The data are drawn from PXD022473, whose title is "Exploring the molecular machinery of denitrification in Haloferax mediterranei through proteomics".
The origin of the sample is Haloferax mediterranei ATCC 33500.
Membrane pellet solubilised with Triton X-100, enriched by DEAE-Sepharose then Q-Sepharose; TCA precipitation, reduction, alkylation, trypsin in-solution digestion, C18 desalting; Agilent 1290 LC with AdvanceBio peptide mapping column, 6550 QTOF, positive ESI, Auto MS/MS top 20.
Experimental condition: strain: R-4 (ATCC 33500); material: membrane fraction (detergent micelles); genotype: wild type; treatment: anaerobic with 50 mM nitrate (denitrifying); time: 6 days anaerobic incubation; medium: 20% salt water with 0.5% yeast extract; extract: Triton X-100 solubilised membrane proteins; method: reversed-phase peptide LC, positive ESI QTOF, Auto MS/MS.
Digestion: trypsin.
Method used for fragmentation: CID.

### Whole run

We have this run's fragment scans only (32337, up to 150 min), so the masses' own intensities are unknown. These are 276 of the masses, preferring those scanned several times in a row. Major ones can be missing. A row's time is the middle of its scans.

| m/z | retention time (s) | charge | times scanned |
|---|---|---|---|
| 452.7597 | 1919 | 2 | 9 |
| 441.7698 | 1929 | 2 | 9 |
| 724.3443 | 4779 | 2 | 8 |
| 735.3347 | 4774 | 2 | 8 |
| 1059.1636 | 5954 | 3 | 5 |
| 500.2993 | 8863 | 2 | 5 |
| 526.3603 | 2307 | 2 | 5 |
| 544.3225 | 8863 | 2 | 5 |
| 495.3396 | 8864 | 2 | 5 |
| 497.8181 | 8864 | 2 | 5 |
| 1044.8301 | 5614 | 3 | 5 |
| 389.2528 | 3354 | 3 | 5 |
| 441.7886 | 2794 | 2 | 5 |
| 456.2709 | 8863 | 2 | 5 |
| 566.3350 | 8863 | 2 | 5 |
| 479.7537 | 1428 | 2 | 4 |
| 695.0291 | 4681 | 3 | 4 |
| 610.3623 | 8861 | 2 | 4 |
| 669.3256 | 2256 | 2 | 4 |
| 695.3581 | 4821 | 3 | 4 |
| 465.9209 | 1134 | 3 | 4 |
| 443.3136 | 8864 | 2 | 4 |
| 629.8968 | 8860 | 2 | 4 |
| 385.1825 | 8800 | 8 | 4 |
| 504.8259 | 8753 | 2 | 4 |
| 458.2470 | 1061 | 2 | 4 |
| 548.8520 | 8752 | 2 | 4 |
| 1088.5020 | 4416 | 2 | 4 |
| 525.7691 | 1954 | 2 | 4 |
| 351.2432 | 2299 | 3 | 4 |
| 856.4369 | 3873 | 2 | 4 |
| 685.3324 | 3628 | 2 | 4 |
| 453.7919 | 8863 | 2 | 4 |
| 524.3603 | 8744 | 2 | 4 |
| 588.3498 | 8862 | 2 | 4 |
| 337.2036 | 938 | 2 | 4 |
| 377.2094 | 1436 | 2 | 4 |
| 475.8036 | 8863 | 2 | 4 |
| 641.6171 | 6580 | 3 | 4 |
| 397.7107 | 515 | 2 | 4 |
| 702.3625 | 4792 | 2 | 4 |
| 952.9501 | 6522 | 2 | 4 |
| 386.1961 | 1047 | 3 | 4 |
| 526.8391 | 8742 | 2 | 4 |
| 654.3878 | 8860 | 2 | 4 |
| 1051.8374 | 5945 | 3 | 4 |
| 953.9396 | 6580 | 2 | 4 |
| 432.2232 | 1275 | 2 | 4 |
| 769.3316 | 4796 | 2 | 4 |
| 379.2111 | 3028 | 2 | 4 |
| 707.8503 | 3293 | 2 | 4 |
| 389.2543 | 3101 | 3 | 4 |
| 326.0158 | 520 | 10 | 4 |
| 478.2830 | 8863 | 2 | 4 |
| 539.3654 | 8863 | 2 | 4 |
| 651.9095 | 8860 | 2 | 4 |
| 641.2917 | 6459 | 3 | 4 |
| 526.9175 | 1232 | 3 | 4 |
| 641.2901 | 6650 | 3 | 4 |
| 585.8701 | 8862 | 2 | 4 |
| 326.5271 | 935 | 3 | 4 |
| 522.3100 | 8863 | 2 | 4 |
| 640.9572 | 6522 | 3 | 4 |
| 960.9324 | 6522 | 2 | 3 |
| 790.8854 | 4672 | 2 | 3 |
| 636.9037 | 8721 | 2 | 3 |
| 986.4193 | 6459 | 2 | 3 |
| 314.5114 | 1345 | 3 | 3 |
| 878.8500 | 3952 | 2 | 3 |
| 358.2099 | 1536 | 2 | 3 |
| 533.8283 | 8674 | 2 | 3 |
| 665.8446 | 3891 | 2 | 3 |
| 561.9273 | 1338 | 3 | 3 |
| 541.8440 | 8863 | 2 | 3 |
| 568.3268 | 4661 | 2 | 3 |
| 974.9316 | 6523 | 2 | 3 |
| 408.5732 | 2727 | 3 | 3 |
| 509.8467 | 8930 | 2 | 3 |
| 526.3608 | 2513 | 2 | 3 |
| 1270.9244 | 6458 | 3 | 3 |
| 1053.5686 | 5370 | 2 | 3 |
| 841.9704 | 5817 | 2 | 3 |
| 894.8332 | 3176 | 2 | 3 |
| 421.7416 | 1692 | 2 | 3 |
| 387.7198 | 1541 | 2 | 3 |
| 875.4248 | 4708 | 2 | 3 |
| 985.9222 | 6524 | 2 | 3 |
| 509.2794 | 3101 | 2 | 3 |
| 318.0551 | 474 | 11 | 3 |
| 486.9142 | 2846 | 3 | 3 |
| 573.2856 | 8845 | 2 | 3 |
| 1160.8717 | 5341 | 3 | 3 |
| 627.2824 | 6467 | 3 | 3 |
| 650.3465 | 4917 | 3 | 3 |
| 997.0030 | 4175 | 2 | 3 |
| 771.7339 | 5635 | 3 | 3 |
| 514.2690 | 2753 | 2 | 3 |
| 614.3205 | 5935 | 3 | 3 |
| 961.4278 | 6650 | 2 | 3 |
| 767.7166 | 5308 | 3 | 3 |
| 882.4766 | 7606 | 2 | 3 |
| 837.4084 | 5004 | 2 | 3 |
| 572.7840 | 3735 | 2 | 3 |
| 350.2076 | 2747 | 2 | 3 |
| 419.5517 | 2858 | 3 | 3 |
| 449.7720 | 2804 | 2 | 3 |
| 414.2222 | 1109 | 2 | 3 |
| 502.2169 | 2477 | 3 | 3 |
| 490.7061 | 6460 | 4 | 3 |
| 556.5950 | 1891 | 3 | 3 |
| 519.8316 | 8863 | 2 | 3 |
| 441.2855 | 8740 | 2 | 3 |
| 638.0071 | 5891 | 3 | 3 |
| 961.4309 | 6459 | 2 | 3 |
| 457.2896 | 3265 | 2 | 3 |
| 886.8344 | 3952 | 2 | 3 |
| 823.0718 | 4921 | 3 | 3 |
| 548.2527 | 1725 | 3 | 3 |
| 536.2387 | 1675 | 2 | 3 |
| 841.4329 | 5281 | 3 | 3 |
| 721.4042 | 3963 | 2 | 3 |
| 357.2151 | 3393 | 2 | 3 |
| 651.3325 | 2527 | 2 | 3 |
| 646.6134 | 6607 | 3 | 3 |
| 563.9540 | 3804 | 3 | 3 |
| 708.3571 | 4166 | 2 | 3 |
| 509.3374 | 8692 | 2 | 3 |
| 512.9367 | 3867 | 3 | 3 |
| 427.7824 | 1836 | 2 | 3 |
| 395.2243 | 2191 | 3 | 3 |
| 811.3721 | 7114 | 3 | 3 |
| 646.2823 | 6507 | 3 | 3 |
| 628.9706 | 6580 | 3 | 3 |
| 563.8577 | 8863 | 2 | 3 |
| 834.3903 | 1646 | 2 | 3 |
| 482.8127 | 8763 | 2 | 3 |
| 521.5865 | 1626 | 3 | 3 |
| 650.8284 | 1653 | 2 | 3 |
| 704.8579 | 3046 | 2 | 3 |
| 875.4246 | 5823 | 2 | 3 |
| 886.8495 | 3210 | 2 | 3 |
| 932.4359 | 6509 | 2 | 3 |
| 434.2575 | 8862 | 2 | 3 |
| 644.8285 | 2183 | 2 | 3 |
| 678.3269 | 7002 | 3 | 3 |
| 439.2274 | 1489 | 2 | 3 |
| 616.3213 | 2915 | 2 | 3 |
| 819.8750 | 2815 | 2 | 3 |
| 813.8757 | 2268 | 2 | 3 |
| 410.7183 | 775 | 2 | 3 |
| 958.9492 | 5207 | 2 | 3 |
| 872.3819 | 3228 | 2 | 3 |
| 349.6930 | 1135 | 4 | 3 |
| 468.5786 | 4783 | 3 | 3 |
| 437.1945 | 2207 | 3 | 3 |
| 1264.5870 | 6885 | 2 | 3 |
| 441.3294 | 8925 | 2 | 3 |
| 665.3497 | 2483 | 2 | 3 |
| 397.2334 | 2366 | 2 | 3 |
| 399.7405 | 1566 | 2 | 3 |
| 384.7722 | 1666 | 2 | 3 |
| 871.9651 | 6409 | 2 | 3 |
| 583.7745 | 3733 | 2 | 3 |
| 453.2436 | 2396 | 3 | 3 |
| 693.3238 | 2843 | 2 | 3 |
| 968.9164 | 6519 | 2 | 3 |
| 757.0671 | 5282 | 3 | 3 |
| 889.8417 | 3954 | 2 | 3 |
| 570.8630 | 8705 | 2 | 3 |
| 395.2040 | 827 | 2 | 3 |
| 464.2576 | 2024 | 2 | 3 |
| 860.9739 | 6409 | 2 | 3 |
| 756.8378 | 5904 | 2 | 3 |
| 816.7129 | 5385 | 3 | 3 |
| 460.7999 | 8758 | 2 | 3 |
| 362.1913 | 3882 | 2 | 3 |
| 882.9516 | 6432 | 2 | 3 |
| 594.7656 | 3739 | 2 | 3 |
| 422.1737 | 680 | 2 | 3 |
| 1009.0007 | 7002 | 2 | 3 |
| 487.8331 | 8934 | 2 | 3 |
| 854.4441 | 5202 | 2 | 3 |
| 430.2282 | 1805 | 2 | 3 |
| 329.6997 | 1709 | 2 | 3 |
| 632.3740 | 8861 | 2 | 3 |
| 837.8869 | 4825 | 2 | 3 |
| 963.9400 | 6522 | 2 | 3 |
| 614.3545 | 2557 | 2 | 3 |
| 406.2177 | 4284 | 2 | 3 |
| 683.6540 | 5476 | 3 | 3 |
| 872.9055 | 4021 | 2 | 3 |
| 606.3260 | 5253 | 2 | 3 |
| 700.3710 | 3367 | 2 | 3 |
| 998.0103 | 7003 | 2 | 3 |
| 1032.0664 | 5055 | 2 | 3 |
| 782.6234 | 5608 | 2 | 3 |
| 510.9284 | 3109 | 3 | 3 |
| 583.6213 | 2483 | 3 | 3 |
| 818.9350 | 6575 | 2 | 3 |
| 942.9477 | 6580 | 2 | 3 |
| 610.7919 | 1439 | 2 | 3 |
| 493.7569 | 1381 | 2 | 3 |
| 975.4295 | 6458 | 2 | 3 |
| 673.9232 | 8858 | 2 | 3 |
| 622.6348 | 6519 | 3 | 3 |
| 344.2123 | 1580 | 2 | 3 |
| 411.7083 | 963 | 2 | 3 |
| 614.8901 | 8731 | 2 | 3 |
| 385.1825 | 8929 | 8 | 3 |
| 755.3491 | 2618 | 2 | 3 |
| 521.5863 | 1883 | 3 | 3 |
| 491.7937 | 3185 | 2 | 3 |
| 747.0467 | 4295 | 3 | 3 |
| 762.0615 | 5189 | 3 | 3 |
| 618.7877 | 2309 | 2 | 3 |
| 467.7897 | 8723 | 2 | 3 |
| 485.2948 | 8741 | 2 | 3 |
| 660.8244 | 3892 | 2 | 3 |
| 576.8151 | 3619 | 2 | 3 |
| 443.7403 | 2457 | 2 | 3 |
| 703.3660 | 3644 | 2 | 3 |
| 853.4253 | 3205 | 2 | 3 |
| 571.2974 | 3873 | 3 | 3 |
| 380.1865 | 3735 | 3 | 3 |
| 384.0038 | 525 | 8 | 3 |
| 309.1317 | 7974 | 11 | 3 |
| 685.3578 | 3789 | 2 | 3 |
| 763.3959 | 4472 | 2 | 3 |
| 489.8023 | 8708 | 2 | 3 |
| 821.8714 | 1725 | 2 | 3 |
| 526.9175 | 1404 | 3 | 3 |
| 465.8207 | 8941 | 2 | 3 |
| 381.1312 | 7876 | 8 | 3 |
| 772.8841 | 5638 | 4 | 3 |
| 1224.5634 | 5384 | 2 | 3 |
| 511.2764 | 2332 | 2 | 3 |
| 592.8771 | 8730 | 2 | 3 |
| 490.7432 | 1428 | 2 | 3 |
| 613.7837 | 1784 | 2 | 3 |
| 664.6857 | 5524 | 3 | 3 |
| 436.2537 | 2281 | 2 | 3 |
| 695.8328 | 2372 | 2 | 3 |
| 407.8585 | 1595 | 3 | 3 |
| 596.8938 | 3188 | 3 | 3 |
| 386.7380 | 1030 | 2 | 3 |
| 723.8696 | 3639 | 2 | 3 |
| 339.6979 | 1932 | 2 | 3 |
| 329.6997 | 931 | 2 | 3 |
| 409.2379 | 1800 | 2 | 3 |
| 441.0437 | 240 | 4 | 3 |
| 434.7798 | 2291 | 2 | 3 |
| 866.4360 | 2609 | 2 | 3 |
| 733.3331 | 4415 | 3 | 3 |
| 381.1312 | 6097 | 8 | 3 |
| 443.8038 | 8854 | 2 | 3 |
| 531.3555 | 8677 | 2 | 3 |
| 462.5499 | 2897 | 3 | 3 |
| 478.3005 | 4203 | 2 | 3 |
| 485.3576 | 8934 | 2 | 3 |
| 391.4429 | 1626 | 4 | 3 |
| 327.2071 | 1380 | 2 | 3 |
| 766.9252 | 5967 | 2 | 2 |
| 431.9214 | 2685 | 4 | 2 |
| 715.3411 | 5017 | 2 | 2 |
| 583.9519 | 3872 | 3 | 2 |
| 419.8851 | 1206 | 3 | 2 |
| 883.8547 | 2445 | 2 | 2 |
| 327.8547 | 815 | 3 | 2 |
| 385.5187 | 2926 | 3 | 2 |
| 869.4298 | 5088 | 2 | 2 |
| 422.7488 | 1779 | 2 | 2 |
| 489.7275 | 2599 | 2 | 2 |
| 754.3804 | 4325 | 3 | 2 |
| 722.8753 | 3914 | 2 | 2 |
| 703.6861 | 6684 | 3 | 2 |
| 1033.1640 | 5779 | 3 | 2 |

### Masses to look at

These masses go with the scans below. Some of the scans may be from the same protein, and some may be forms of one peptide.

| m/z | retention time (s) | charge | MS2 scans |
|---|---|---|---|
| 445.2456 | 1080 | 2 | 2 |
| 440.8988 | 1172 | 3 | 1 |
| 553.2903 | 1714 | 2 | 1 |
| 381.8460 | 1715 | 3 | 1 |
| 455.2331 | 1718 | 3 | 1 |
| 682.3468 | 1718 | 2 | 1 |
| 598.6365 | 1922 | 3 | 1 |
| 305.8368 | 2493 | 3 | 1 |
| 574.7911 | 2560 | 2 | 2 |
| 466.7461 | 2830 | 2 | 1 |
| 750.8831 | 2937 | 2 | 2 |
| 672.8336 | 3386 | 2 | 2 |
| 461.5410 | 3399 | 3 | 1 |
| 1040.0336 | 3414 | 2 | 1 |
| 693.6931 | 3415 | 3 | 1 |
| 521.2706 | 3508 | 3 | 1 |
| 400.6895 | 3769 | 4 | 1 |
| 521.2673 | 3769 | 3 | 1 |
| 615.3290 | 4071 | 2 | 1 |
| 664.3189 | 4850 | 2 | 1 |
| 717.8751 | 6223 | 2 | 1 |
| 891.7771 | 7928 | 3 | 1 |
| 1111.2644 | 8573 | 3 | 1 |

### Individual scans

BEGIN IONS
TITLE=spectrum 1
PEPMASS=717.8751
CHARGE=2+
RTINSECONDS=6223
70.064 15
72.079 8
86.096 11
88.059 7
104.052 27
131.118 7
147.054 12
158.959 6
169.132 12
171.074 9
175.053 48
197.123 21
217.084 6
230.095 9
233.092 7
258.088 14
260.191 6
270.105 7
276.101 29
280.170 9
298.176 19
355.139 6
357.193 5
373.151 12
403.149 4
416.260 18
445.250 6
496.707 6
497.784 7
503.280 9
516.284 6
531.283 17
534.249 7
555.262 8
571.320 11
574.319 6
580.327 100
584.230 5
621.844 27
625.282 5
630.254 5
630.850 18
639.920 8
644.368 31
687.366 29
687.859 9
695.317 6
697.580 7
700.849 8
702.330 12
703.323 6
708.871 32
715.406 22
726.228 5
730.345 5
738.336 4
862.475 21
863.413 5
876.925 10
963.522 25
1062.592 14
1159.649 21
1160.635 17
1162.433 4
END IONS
Peptide: [Carbamyl]-MTPVTFALDLQR
Certainty: good
Next best: -
Source protein: Poly(3-hydroxyalkanoate) polymerase subunit PhaC (phaC, I3R9Z4)
Labelled peaks:
y3	416.260
y4	531.283
y5	644.368
y6	715.406
y7	862.475
y8	963.522
y9	1062.592
y10	1159.649
y10++	580.327
y11++	630.850
b1	175.053
b2	276.101
b3	373.151
y10-H2O++	571.320
y11-H2O++	621.844
b2-H2O	258.088
b3-H2O	355.139
b5-H2O	555.262
b6-H2O	702.330
p-H2O++	708.871
internal-TPV	298.176
internal-PVTFA	516.284
immonium P	70.064
immonium V	72.079
immonium L/I	86.096
immonium M	104.052

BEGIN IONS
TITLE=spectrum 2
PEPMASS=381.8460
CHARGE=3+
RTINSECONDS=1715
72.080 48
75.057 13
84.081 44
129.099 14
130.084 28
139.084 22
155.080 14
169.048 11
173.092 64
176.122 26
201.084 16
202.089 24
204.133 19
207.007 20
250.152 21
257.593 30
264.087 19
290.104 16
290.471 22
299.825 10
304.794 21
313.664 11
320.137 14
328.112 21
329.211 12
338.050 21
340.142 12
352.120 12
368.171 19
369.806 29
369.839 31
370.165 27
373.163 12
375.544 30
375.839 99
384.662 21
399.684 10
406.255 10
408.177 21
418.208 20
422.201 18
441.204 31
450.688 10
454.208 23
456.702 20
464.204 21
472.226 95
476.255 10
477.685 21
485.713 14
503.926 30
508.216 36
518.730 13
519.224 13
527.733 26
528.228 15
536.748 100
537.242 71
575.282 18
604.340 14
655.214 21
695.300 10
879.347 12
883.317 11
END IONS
Peptide: no confident match

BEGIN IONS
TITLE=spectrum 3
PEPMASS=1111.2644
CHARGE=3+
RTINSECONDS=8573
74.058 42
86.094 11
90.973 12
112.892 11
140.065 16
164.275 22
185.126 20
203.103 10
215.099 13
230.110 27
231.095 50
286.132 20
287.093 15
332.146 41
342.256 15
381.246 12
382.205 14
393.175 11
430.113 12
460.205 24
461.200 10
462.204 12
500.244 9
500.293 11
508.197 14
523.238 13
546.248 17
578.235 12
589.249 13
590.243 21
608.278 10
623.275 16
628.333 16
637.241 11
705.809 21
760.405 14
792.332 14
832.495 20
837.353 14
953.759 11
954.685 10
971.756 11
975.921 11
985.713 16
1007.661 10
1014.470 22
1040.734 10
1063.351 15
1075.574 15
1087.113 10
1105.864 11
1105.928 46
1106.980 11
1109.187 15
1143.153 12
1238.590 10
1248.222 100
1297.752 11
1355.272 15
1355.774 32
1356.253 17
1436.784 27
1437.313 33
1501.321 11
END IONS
Peptide: TETQYDVPILIVYALINRPYILDLQPDR
Certainty: good
Next best: -
Source protein: Poly(3-hydroxyalkanoate) polymerase subunit PhaC (phaC, I3R9Z4)
Labelled peaks:
y5	628.333
y19++	1143.153
y21++	1248.222
y22++	1297.752
y23++	1355.272
y24++	1436.784
b2	231.095
b3	332.146
b4	460.205
b5	623.275
b7	837.353
a2	203.103
internal-TQY	393.175
immonium L/I	86.094
y23++ isotope	1355.774

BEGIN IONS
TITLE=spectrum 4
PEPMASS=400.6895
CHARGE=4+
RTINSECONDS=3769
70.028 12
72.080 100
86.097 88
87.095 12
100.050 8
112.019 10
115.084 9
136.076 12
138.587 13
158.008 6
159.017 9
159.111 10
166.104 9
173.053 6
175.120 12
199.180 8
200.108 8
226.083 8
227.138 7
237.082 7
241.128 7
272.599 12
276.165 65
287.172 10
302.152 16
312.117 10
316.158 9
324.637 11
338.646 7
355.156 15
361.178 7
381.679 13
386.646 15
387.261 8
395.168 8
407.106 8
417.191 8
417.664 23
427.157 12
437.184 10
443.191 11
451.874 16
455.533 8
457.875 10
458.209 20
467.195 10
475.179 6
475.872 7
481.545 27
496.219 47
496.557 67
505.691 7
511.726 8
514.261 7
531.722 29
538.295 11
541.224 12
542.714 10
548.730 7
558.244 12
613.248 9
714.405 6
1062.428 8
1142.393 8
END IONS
Peptide: LDTHLTLDDYVTR with a calcium ion in place of two protons (+37.947 Da) (unlocalised)
Certainty: good
Next best: -
Source protein: Poly(3-hydroxyalkanoate) polymerase subunit PhaC (phaC, I3R9Z4)
Labelled peaks:
y1	175.120
y2	276.165
y2++	138.587
y4	538.295
y11+++	457.875
y12+++	496.219
b9	1062.428
b9++	531.722
b10++	613.248
y9-H2O++	558.244
immonium V	72.080
immonium L/I	86.097
immonium Y	136.076
y12+++ isotope	496.557

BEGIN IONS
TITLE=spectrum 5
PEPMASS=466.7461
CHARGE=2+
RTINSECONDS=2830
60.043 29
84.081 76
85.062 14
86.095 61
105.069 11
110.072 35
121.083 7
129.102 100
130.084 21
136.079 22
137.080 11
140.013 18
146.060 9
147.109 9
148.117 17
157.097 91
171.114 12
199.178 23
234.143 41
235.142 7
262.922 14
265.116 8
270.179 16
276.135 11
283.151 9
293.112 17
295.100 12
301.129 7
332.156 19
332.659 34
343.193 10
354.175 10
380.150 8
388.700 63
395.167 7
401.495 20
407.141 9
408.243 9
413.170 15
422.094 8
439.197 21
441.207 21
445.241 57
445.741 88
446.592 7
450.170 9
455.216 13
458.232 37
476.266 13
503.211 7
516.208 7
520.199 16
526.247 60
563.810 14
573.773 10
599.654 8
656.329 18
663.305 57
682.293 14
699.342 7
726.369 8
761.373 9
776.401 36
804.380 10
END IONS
Peptide: [Carbamyl]-LLHYESK
Certainty: good
Next best: -
Source protein: Poly(3-hydroxyalkanoate) polymerase subunit PhaC (phaC, I3R9Z4)
Labelled peaks:
y2	234.143
y4	526.247
y5	663.305
y5++	332.156
y6++	388.700
b1	157.097
b2	270.179
b5	699.342
y1-NH3	130.084
a1	129.102
p-NH3++	458.232
internal-YE-CO	265.116
internal-YE	293.112
internal-HY	301.129
immonium S	60.043
immonium K-NH3	84.081
immonium L/I	86.095
immonium H	110.072

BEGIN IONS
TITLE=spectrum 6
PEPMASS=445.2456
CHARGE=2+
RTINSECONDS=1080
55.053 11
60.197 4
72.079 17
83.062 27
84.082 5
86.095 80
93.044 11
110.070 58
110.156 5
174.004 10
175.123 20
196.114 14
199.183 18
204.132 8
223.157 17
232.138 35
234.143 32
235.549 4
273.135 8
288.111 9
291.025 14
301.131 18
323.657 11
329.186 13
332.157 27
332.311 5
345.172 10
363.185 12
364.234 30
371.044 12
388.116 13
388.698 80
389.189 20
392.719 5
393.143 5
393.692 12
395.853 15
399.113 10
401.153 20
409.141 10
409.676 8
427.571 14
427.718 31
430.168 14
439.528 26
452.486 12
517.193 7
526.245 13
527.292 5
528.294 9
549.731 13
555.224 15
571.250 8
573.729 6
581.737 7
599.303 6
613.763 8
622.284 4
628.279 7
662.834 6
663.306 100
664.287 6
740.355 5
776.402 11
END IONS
Compared with scan 5, this peptide measures about 43.00 Da lighter. Shared peaks include that scan's y2, y4, y5, y5++ and y6++.
Peptide: LLHYESK
Certainty: good
Next best: -
Source protein: Poly(3-hydroxyalkanoate) polymerase subunit PhaC (phaC, I3R9Z4)
Labelled peaks:
y2	234.143
y3	363.185
y4	526.245
y5	663.306
y5++	332.157
y6++	388.698
b3	364.234
b4	527.292
y3-H2O	345.172
a2	199.183
internal-HYE	430.168
immonium L/I	86.095
immonium H	110.070

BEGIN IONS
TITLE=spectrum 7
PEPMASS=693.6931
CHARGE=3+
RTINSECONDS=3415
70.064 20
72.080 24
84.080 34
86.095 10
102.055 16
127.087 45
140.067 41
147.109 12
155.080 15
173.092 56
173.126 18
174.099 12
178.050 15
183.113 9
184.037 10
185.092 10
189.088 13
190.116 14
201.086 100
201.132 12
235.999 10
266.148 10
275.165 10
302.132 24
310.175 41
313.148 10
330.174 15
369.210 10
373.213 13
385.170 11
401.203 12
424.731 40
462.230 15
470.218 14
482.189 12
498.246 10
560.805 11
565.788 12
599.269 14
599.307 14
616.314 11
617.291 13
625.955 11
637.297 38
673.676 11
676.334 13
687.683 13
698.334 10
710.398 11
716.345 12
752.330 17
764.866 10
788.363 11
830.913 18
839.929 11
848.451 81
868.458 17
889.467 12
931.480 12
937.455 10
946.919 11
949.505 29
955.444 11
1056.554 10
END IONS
Peptide: AETVSEVSVGK[Carbamyl]TPNEVVYK
Certainty: tentative
Next best: -
Source protein: Poly(3-hydroxyalkanoate) polymerase subunit PhaC (phaC, I3R9Z4), if the peptide is right
Labelled peaks:
y2	310.175
y7	848.451
y7++	424.731
y8	949.505
y9++	560.805
y15++	839.929
y16++	889.467
b2	201.086
b3	302.132
b4	401.203
b7	716.345
b11++	565.788
b12++	616.314
y8-H2O	931.480
b5-H2O	470.218
b6-H2O	599.269
b7-H2O	698.334
a2	173.092
p-H2O+++	687.683
internal-TPN	313.148
internal-GK[Carbamyl]T	330.174
immonium P	70.064
immonium V	72.080
immonium K-NH3	84.080
immonium E	102.055

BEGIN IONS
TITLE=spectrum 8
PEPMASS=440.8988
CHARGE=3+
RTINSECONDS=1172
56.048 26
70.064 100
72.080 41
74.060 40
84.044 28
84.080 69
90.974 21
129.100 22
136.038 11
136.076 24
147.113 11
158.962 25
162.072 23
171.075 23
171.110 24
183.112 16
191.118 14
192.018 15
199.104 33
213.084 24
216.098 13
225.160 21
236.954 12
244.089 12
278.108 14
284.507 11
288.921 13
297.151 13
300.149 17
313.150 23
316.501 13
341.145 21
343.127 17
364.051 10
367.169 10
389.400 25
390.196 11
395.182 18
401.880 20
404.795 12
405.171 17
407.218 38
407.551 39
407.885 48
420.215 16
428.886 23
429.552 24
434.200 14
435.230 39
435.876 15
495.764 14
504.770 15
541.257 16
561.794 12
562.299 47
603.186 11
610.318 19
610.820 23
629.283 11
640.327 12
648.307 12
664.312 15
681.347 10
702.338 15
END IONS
Peptide: TPNEVVYKENK
Certainty: firm
Next best: -
Source protein: Poly(3-hydroxyalkanoate) polymerase subunit PhaC (phaC, I3R9Z4)
Labelled peaks:
y1	147.113
y1++	74.060
y3	390.196
y5	681.347
y8++	504.770
y9++	561.794
y10++	610.318
b3	313.150
b5	541.257
b6	640.327
y8-H2O++	495.764
a2	171.110
internal-PNE	341.145
internal-PNEVVY	702.338
immonium P	70.064
immonium V	72.080
immonium E-H2O	84.044
immonium K-NH3	84.080
immonium Y	136.076
y10++ isotope	610.820

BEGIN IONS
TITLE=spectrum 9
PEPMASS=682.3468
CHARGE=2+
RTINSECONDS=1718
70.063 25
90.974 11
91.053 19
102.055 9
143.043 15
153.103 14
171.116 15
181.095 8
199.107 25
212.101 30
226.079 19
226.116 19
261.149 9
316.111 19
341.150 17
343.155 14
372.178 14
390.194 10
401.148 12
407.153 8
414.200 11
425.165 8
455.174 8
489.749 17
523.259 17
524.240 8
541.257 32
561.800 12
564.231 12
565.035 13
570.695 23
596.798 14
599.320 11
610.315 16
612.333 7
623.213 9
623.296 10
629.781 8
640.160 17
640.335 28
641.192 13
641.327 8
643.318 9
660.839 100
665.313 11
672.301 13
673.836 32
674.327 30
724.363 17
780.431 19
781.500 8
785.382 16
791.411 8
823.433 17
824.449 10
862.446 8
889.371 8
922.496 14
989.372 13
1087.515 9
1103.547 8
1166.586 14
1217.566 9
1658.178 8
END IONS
Against scan 8, the neutral mass is about 43.00 Da heavier. Shared peaks include scan 8's b5, b6 and y3. Moved by the same mass: that scan's y5 to 724.363.
Peptide: TPNEVVYK[Carbamyl]ENK
Certainty: good
Next best: -
Source protein: Poly(3-hydroxyalkanoate) polymerase subunit PhaC (phaC, I3R9Z4)
Labelled peaks:
y3	390.194
y5	724.363
y6	823.433
y7	922.496
b2	199.107
b5	541.257
b6	640.335
b9	1103.547
b10	1217.566
b2-H2O	181.095
b4-NH3	425.165
b5-H2O	523.259
b5-NH3	524.240
b6-NH3	623.296
b7-H2O	785.382
a2	171.116
a6	612.333
p-NH3++	673.836
immonium P	70.063
immonium E	102.055

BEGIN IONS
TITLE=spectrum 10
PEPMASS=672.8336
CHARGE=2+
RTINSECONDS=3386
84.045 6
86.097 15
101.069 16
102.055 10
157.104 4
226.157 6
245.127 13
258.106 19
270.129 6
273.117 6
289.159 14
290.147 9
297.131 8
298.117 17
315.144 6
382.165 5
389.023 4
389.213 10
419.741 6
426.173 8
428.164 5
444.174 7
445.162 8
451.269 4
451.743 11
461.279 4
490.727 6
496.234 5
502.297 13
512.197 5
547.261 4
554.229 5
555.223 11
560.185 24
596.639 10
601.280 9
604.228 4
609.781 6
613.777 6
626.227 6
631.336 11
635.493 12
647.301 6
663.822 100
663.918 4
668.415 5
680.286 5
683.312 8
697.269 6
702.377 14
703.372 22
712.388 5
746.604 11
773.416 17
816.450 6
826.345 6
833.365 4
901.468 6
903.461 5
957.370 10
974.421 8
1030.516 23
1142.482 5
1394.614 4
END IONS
Peptide: QWEQAAELVDR
Certainty: firm
Next best: -
Source protein: Poly(3-hydroxyalkanoate) polymerase subunit PhaC (phaC, I3R9Z4)
Labelled peaks:
y2	290.147
y3	389.213
y4	502.297
y5	631.336
y6	702.377
y7	773.416
y8	901.468
y9	1030.516
b2	315.144
y2-NH3	273.117
b2-H2O	297.131
b2-NH3	298.117
b3-H2O	426.173
b4-H2O	554.229
b4-NH3	555.223
b7-NH3	826.345
a1	101.069
p-H2O++	663.822
internal-EQ	258.106
immonium E-H2O	84.045
immonium L/I	86.097
immonium E	102.055

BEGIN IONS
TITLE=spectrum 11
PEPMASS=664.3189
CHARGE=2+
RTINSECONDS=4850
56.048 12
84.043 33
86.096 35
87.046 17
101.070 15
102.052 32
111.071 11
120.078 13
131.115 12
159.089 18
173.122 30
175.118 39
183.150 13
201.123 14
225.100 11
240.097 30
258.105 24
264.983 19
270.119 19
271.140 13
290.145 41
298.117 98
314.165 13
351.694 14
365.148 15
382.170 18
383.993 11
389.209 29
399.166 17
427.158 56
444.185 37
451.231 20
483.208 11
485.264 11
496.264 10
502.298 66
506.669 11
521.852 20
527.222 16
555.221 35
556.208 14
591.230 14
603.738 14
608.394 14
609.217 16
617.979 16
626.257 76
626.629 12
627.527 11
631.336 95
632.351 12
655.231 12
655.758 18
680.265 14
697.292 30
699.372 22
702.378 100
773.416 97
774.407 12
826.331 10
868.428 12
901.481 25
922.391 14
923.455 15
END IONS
Against scan 10, the neutral mass is about 17.03 Da lighter. The peaks in common include scan 10's y2, y3, y4, y5, y6, y7 and y8. Moved by the same mass: scan 10's b2 to 298.117.
Peptide: [Gln->pyro-Glu]-QWEQAAELVDR
Certainty: firm
Next best: -
Source protein: Poly(3-hydroxyalkanoate) polymerase subunit PhaC (phaC, I3R9Z4)
Labelled peaks:
y1	175.118
y2	290.145
y3	389.209
y4	502.298
y5	631.336
y6	702.378
y6++	351.694
y7	773.416
y8	901.481
b2	298.117
b3	427.158
b4	555.221
b5	626.257
b6	697.292
b7	826.331
y4-NH3	485.264
b6-NH3	680.265
b8-NH3	922.391
a1	84.043
a2	270.119
a3	399.166
a4	527.222
internal-EQ-H2O	240.097
internal-EQ	258.105
internal-QAA	271.140
internal-WEQ	444.185
immonium L/I	86.096
immonium Q	101.070
immonium W	159.089

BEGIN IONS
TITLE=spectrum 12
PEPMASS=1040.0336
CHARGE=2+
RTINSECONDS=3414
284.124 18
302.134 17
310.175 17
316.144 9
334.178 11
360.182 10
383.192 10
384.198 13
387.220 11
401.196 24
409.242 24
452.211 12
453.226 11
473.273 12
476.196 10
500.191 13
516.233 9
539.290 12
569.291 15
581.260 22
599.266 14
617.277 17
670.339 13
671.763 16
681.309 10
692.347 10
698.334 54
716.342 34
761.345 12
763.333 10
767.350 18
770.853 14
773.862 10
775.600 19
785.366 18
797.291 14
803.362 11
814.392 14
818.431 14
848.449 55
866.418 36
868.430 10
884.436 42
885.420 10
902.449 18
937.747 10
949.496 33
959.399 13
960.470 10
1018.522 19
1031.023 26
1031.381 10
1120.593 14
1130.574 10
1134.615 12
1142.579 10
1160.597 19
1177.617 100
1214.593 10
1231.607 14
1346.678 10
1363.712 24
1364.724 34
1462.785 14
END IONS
Peptide: AETVSEVSVGK[Carbamyl]TPNEVVYK
Certainty: good
Next best: -
Source protein: Poly(3-hydroxyalkanoate) polymerase subunit PhaC (phaC, I3R9Z4)
Labelled peaks:
y2	310.175
y3	409.242
y7	848.449
y8	949.496
y9	1120.593
y10	1177.617
y12	1363.712
y13	1462.785
b3	302.134
b4	401.196
b6	617.277
b7	716.342
b9	902.449
b11	1130.574
b12	1231.607
y10-NH3	1160.597
y12-NH3	1346.678
b3-H2O	284.124
b4-H2O	383.192
b6-H2O	599.266
b7-H2O	698.334
b8-H2O	785.366
b9-H2O	884.436
b12-NH3	1214.593
p-H2O++	1031.023
y12 isotope	1364.724

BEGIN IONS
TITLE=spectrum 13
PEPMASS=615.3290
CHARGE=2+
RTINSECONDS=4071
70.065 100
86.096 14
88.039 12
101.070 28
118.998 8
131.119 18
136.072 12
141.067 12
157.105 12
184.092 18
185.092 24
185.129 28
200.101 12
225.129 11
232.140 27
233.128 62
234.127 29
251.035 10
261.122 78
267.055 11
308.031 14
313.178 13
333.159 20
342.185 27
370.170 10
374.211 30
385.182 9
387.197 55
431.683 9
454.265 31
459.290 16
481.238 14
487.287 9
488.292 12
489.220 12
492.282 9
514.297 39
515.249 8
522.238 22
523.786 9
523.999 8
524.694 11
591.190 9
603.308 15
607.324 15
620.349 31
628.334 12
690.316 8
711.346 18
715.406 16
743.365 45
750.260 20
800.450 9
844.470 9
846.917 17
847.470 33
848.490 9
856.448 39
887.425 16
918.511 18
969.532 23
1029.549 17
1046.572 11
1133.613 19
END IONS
Peptide: PYILDLQPDR
Certainty: firm
Next best: -
Source protein: Poly(3-hydroxyalkanoate) polymerase subunit PhaC (phaC, I3R9Z4)
Labelled peaks:
y3	387.197
y4	515.249
y5	628.334
y6	743.365
y7	856.448
y8	969.532
b2	261.122
b3	374.211
b4	487.287
b6	715.406
y3-NH3	370.170
a2	233.128
immonium P	70.065
immonium L/I	86.096
immonium D	88.039
immonium Q	101.070

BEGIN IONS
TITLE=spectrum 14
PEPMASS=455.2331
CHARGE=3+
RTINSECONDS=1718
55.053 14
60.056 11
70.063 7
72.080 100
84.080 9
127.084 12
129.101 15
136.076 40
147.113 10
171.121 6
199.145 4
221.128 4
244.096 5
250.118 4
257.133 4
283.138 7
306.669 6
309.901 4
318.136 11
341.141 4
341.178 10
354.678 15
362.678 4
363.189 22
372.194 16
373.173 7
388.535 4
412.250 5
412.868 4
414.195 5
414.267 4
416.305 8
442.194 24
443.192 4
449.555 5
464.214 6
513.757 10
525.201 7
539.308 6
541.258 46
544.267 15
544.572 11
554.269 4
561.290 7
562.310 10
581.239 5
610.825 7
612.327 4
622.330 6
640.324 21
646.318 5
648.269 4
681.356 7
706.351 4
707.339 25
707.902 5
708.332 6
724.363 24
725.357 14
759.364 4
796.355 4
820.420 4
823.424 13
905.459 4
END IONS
The same neutral mass as scan 9, at another charge and at about the same time. The peaks in common include that scan's b5, b6, y5 and y6.
Peptide: TPNEVVYK[Carbamyl]ENK
Certainty: fair
Next best: TPNEVVYKENK[Carbamyl] [speculative]
Too few site-determining ions to place the modification firmly.
Source protein: Poly(3-hydroxyalkanoate) polymerase subunit PhaC (phaC, I3R9Z4)
Labelled peaks under the best match:
y1	147.113
y4	561.290
y5	724.363
y5++	362.678
y6	823.424
b4	442.194
b5	541.258
b6	640.324
y1-H2O	129.101
y3-H2O	372.194
y3-NH3	373.173
y4-NH3	544.267
y5-H2O	706.351
y5-NH3	707.339
y7-NH3	905.459
b6-H2O	622.330
a4	414.195
a6	612.327
p-NH3+++	449.555
internal-VV	199.145
internal-PNE	341.141
immonium P	70.063
immonium V	72.080
immonium K-NH3	84.080
immonium Y	136.076

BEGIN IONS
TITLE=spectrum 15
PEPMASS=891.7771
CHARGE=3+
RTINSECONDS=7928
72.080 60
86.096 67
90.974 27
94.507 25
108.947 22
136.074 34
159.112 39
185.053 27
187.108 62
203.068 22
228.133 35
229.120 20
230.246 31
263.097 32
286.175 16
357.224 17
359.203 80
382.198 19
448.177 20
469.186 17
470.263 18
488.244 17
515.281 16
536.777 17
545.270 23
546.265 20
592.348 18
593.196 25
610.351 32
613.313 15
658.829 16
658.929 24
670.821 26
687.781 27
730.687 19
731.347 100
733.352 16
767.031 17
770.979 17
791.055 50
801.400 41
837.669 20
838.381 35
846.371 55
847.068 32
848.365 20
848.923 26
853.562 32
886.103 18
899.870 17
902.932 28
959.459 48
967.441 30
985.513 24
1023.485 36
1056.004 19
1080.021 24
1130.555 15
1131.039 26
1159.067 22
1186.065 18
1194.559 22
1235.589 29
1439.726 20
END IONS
Peptide: SVVQTLLEQGFDVYLIDWGEPSR with a sodium ion in place of a proton (+21.982 Da); the site is not settled
Certainty: good
Next best: -
Source protein: Poly(3-hydroxyalkanoate) polymerase subunit PhaC (phaC, I3R9Z4)
Labelled peaks:
y3	359.203
y4	488.244
y5	545.270
y6	731.347
y7	846.371
y8	959.459
y9++	536.777
y10	1235.589
y14++	838.381
y17++	1023.485
y18++	1080.021
y19++	1130.555
y20++	1194.559
b2	187.108
b3	286.175
b5	515.281
y11-H2O++	658.829
y20-NH3++	1186.065
b6-H2O	610.351
a2	159.112
p-NH3+++	886.103
internal-VQ	228.133
immonium V	72.080
immonium L/I	86.096
immonium Y	136.074

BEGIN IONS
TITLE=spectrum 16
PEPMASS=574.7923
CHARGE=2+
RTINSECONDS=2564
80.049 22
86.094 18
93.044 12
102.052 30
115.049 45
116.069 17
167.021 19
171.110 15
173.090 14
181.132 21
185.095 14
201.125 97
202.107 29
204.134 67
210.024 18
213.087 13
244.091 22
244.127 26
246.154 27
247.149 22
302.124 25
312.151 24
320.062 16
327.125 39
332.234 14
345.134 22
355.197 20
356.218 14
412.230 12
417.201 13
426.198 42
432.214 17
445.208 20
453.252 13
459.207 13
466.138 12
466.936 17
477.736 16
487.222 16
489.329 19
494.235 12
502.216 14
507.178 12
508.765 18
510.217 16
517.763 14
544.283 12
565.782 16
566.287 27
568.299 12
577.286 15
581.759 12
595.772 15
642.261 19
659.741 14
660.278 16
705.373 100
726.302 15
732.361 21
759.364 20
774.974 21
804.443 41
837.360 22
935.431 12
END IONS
Peptide: [Carbamyl]-AETVSEVSVGK
Certainty: good
Next best: -
Source protein: Poly(3-hydroxyalkanoate) polymerase subunit PhaC (phaC, I3R9Z4)
Labelled peaks:
y2	204.134
y7	705.373
y8	804.443
y9++	453.252
y10++	517.763
b1	115.049
b2	244.091
b3	345.134
b6	660.278
b7	759.364
y10-H2O++	508.765
b3-H2O	327.125
b4-H2O	426.198
b6-H2O	642.261
p-H2O++	565.782
p-NH3++	566.287
internal-SVG	244.127

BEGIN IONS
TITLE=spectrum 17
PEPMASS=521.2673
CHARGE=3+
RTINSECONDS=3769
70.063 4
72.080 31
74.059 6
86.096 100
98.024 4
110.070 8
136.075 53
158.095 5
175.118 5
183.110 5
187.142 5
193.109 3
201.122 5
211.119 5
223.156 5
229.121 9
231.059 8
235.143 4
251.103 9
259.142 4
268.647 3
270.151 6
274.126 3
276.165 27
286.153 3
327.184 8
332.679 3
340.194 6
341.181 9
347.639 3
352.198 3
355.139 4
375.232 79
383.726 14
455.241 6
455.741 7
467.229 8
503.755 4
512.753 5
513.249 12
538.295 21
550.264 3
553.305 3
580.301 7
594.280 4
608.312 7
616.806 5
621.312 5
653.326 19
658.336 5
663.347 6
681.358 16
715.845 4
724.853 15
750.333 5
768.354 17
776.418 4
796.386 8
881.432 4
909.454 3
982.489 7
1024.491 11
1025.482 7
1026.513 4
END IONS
Relative to scan 4, the neutral mass is about 37.95 Da lighter. The peaks in common include scan 4's y1, y2 and y4. Moved by the same mass, divided by the ion's charge: scan 4's b9 to 1024.491, b9++ to 512.753, b10++ to 594.280.
Peptide: LDTHLTLDDYVTR
Certainty: firm
Next best: -
Source protein: Poly(3-hydroxyalkanoate) polymerase subunit PhaC (phaC, I3R9Z4)
Labelled peaks:
y1	175.118
y2	276.165
y3	375.232
y4	538.295
y5	653.326
y6	768.354
y7	881.432
y8	982.489
y10++	616.806
y12++	724.853
b2	229.121
b4	467.229
b5	580.301
b6	681.358
b6++	341.181
b8	909.454
b8++	455.241
b9	1024.491
b9++	512.753
b10++	594.280
y1-NH3	158.095
y2-NH3	259.142
y6-H2O	750.333
y10-NH3++	608.312
y11-H2O++	658.336
y12-H2O++	715.845
b6-H2O	663.347
b7-H2O	776.418
b9-H2O++	503.755
a2	201.122
internal-DD	231.059
internal-THL	352.198
immonium V	72.080
immonium T	74.059
immonium L/I	86.096
immonium H	110.070
immonium Y	136.075
b8++ isotope	455.741

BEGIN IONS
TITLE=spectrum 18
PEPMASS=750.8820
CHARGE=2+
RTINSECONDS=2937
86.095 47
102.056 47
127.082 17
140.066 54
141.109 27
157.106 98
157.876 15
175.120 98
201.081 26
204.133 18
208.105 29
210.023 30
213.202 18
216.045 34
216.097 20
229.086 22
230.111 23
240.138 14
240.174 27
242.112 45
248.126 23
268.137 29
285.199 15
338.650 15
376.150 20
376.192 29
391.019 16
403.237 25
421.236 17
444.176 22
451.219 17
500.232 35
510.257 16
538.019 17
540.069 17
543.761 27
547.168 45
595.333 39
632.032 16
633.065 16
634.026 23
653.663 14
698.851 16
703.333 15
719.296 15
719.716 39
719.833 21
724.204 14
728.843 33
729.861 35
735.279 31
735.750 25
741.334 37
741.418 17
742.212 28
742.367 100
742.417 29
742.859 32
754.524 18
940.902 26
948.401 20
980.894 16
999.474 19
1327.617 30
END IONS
Peptide: RQWEQAAELVDR
Certainty: tentative
Next best: -
Source protein: Poly(3-hydroxyalkanoate) polymerase subunit PhaC (phaC, I3R9Z4), if the peptide is right
Labelled peaks:
y1	175.120
b8	999.474
b8++	500.232
y11-NH3	1327.617
b2-NH3	268.137
p-NH3++	742.367
immonium L/I	86.095
immonium E	102.056

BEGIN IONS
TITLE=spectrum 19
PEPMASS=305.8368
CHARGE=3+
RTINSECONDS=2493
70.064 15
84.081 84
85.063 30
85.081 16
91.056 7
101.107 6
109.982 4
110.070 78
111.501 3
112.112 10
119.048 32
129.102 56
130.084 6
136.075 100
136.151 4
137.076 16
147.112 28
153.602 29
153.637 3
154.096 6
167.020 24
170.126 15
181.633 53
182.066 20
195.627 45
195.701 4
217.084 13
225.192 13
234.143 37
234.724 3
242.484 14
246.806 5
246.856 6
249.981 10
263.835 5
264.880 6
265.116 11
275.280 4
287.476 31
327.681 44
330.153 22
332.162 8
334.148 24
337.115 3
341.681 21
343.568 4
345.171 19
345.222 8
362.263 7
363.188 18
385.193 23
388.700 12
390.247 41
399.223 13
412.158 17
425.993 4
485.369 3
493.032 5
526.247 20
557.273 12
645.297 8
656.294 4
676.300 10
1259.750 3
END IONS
Against scan 6, the neutral mass is about 26.01 Da heavier. Recurring here: scan 6's y2, y3, y4, y5++ and y6++. Moved by the same mass: scan 6's b3 to 390.247.
Peptide: [Delta:H(2)C(2)]-LLHYESK
Certainty: good
Next best: -
Source protein: Poly(3-hydroxyalkanoate) polymerase subunit PhaC (phaC, I3R9Z4)
Labelled peaks:
y1	147.112
y2	234.143
y3	363.188
y4	526.247
y5++	332.162
y6++	388.700
b3	390.247
b3++	195.627
b5++	341.681
b6++	385.193
y1-H2O	129.102
y1-NH3	130.084
y3-H2O	345.171
y5-H2O	645.297
a1	112.112
a2	225.192
immonium K-NH3	84.081
immonium K	101.107
immonium H	110.070
immonium Y	136.075

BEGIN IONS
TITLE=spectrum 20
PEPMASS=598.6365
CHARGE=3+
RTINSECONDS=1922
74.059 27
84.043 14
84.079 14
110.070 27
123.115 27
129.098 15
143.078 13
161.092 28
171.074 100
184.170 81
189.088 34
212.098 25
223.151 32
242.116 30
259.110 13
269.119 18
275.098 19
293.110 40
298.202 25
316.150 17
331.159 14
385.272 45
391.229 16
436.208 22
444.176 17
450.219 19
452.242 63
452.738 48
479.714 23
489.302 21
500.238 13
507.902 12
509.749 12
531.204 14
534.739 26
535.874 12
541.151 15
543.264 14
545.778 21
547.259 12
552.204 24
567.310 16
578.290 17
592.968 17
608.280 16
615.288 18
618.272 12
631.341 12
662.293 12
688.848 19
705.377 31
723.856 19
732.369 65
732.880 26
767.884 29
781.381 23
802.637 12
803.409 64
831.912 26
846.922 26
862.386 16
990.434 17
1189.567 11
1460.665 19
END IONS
Peptide: TSAASDRAETVSEVSVGK
Certainty: firm
Next best: -
Source protein: Poly(3-hydroxyalkanoate) polymerase subunit PhaC (phaC, I3R9Z4)
Labelled peaks:
y1++	74.059
y5	489.302
y7	705.377
y12++	631.341
y13++	688.848
y14++	732.369
y15++	767.884
y16++	803.409
y17++	846.922
b2	189.088
b4	331.159
b10	990.434
y14-NH3++	723.856
b2-H2O	171.074
b3-H2O	242.116
a2	161.092
p-NH3+++	592.968
internal-VSE	316.150
immonium E-H2O	84.043

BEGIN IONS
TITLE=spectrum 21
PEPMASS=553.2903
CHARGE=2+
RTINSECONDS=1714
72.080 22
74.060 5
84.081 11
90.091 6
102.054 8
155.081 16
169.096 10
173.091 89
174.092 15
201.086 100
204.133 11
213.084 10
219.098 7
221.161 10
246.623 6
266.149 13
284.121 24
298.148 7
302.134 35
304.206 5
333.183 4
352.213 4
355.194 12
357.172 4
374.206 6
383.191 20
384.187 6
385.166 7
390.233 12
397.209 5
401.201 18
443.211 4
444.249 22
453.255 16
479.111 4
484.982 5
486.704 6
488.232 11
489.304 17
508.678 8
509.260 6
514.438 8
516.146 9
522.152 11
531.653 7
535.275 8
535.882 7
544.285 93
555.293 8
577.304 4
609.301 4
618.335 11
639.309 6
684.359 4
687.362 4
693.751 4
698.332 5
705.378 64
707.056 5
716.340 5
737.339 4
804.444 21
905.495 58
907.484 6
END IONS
Compared with scan 16, the neutral mass is about 43.00 Da lighter. The peaks in common include scan 16's y2, y7, y8 and y9++. Shifted by that mass: scan 16's b2 to 201.086, b3 to 302.134.
Peptide: AETVSEVSVGK
Certainty: firm
Next best: -
Source protein: Poly(3-hydroxyalkanoate) polymerase subunit PhaC (phaC, I3R9Z4)
Labelled peaks:
y2	204.133
y4	390.233
y5	489.304
y6	618.335
y7	705.378
y8	804.444
y9	905.495
y9++	453.255
b2	201.086
b3	302.134
b4	401.201
b5	488.232
b7	716.340
y7-H2O	687.362
y9-H2O++	444.249
y10-NH3++	509.260
b3-H2O	284.121
b4-H2O	383.191
b7-H2O	698.332
a2	173.091
p-H2O++	544.285
immonium V	72.080
immonium T	74.060
immonium K-NH3	84.081
immonium E	102.054

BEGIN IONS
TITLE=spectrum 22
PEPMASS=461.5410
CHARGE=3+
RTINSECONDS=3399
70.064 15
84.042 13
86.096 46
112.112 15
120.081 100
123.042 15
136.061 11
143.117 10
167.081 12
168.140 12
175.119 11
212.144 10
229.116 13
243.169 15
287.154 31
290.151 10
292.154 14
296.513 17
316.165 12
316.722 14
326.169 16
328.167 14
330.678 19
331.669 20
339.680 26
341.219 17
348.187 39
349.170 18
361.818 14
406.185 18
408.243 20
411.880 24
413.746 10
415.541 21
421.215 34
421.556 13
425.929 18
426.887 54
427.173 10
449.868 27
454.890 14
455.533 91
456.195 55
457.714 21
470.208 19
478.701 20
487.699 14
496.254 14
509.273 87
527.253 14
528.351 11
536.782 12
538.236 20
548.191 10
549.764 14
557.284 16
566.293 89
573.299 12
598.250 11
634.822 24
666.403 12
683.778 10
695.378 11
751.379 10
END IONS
Peptide: no peptide assigned

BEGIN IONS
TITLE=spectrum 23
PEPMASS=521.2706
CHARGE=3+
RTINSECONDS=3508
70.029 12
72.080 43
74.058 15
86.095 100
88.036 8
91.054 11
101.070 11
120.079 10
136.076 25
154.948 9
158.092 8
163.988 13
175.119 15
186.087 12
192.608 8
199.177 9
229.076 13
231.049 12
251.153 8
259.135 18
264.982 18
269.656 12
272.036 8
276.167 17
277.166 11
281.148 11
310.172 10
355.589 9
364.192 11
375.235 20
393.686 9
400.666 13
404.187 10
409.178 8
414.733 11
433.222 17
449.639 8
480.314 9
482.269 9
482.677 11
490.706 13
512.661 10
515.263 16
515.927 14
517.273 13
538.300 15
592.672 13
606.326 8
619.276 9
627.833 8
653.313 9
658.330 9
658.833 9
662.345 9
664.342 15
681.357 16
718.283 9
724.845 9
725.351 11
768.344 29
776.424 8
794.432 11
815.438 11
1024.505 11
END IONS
The same precursor as scan 17, but 4 min earlier. The peaks in common include that scan's b9, y1, y2, y3, y4, y5, y6 and y12++.
Peptide: LDTHLTLDDYVTR
Certainty: good
Next best: -
Source protein: Poly(3-hydroxyalkanoate) polymerase subunit PhaC (phaC, I3R9Z4)
Labelled peaks:
y1	175.119
y2	276.167
y3	375.235
y4	538.300
y4++	269.656
y5	653.313
y6	768.344
y12++	724.845
b6	681.357
b7	794.432
b9	1024.505
y1-NH3	158.092
y2-NH3	259.135
y11-H2O++	658.330
y11-NH3++	658.833
b7-H2O	776.424
p-H2O+++	515.263
immonium V	72.080
immonium L/I	86.095
immonium Y	136.076
y12++ isotope	725.351

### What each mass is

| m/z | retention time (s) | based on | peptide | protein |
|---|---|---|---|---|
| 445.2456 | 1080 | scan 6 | LLHYESK | phaC |
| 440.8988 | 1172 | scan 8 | TPNEVVYKENK | phaC |
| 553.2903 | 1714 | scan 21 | AETVSEVSVGK | phaC |
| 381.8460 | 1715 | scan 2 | no label | - |
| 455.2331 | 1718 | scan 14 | TPNEVVYK[Carbamyl]ENK (site uncertain) | phaC |
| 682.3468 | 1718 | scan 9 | TPNEVVYK[Carbamyl]ENK | phaC |
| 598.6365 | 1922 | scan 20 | TSAASDRAETVSEVSVGK | phaC |
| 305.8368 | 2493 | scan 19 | [Delta:H(2)C(2)]-LLHYESK | phaC |
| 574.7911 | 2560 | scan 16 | [Carbamyl]-AETVSEVSVGK | phaC |
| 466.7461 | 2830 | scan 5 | [Carbamyl]-LLHYESK | phaC |
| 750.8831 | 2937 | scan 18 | RQWEQAAELVDR (uncertain) | phaC, if the peptide is right |
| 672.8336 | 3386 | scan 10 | QWEQAAELVDR | phaC |
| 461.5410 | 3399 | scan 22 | no label | - |
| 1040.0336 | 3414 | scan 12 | AETVSEVSVGK[Carbamyl]TPNEVVYK | phaC |
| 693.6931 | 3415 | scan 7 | AETVSEVSVGK[Carbamyl]TPNEVVYK (only a guess) | phaC, if the peptide is right |
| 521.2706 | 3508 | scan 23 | LDTHLTLDDYVTR | phaC |
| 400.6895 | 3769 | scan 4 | LDTHLTLDDYVTR, carrying a calcium ion in place of two protons (+37.947 Da) at an undetermined site | phaC |
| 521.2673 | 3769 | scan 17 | LDTHLTLDDYVTR | phaC |
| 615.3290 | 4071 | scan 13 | PYILDLQPDR | phaC |
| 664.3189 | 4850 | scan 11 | [Gln->pyro-Glu]-QWEQAAELVDR | phaC |
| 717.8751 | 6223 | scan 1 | [Carbamyl]-MTPVTFALDLQR | phaC |
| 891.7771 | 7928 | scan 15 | SVVQTLLEQGFDVYLIDWGEPSR + a sodium ion in place of a proton (+21.982 Da) (site open) | phaC |
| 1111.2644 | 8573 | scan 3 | TETQYDVPILIVYALINRPYILDLQPDR | phaC |

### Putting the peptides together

- Scans 1, 3, 4, 5, 6, 8, 9, 10, 11, 12, 13, 14, 15, 16, 17, 19, 20, 21 and 23: 11 peptides of Poly(3-hydroxyalkanoate) polymerase subunit PhaC (phaC, I3R9Z4). These scans cover residues 1-12, 14-53 and 56-126 of its 492 residues. Scans 7 and 18 may belong here too.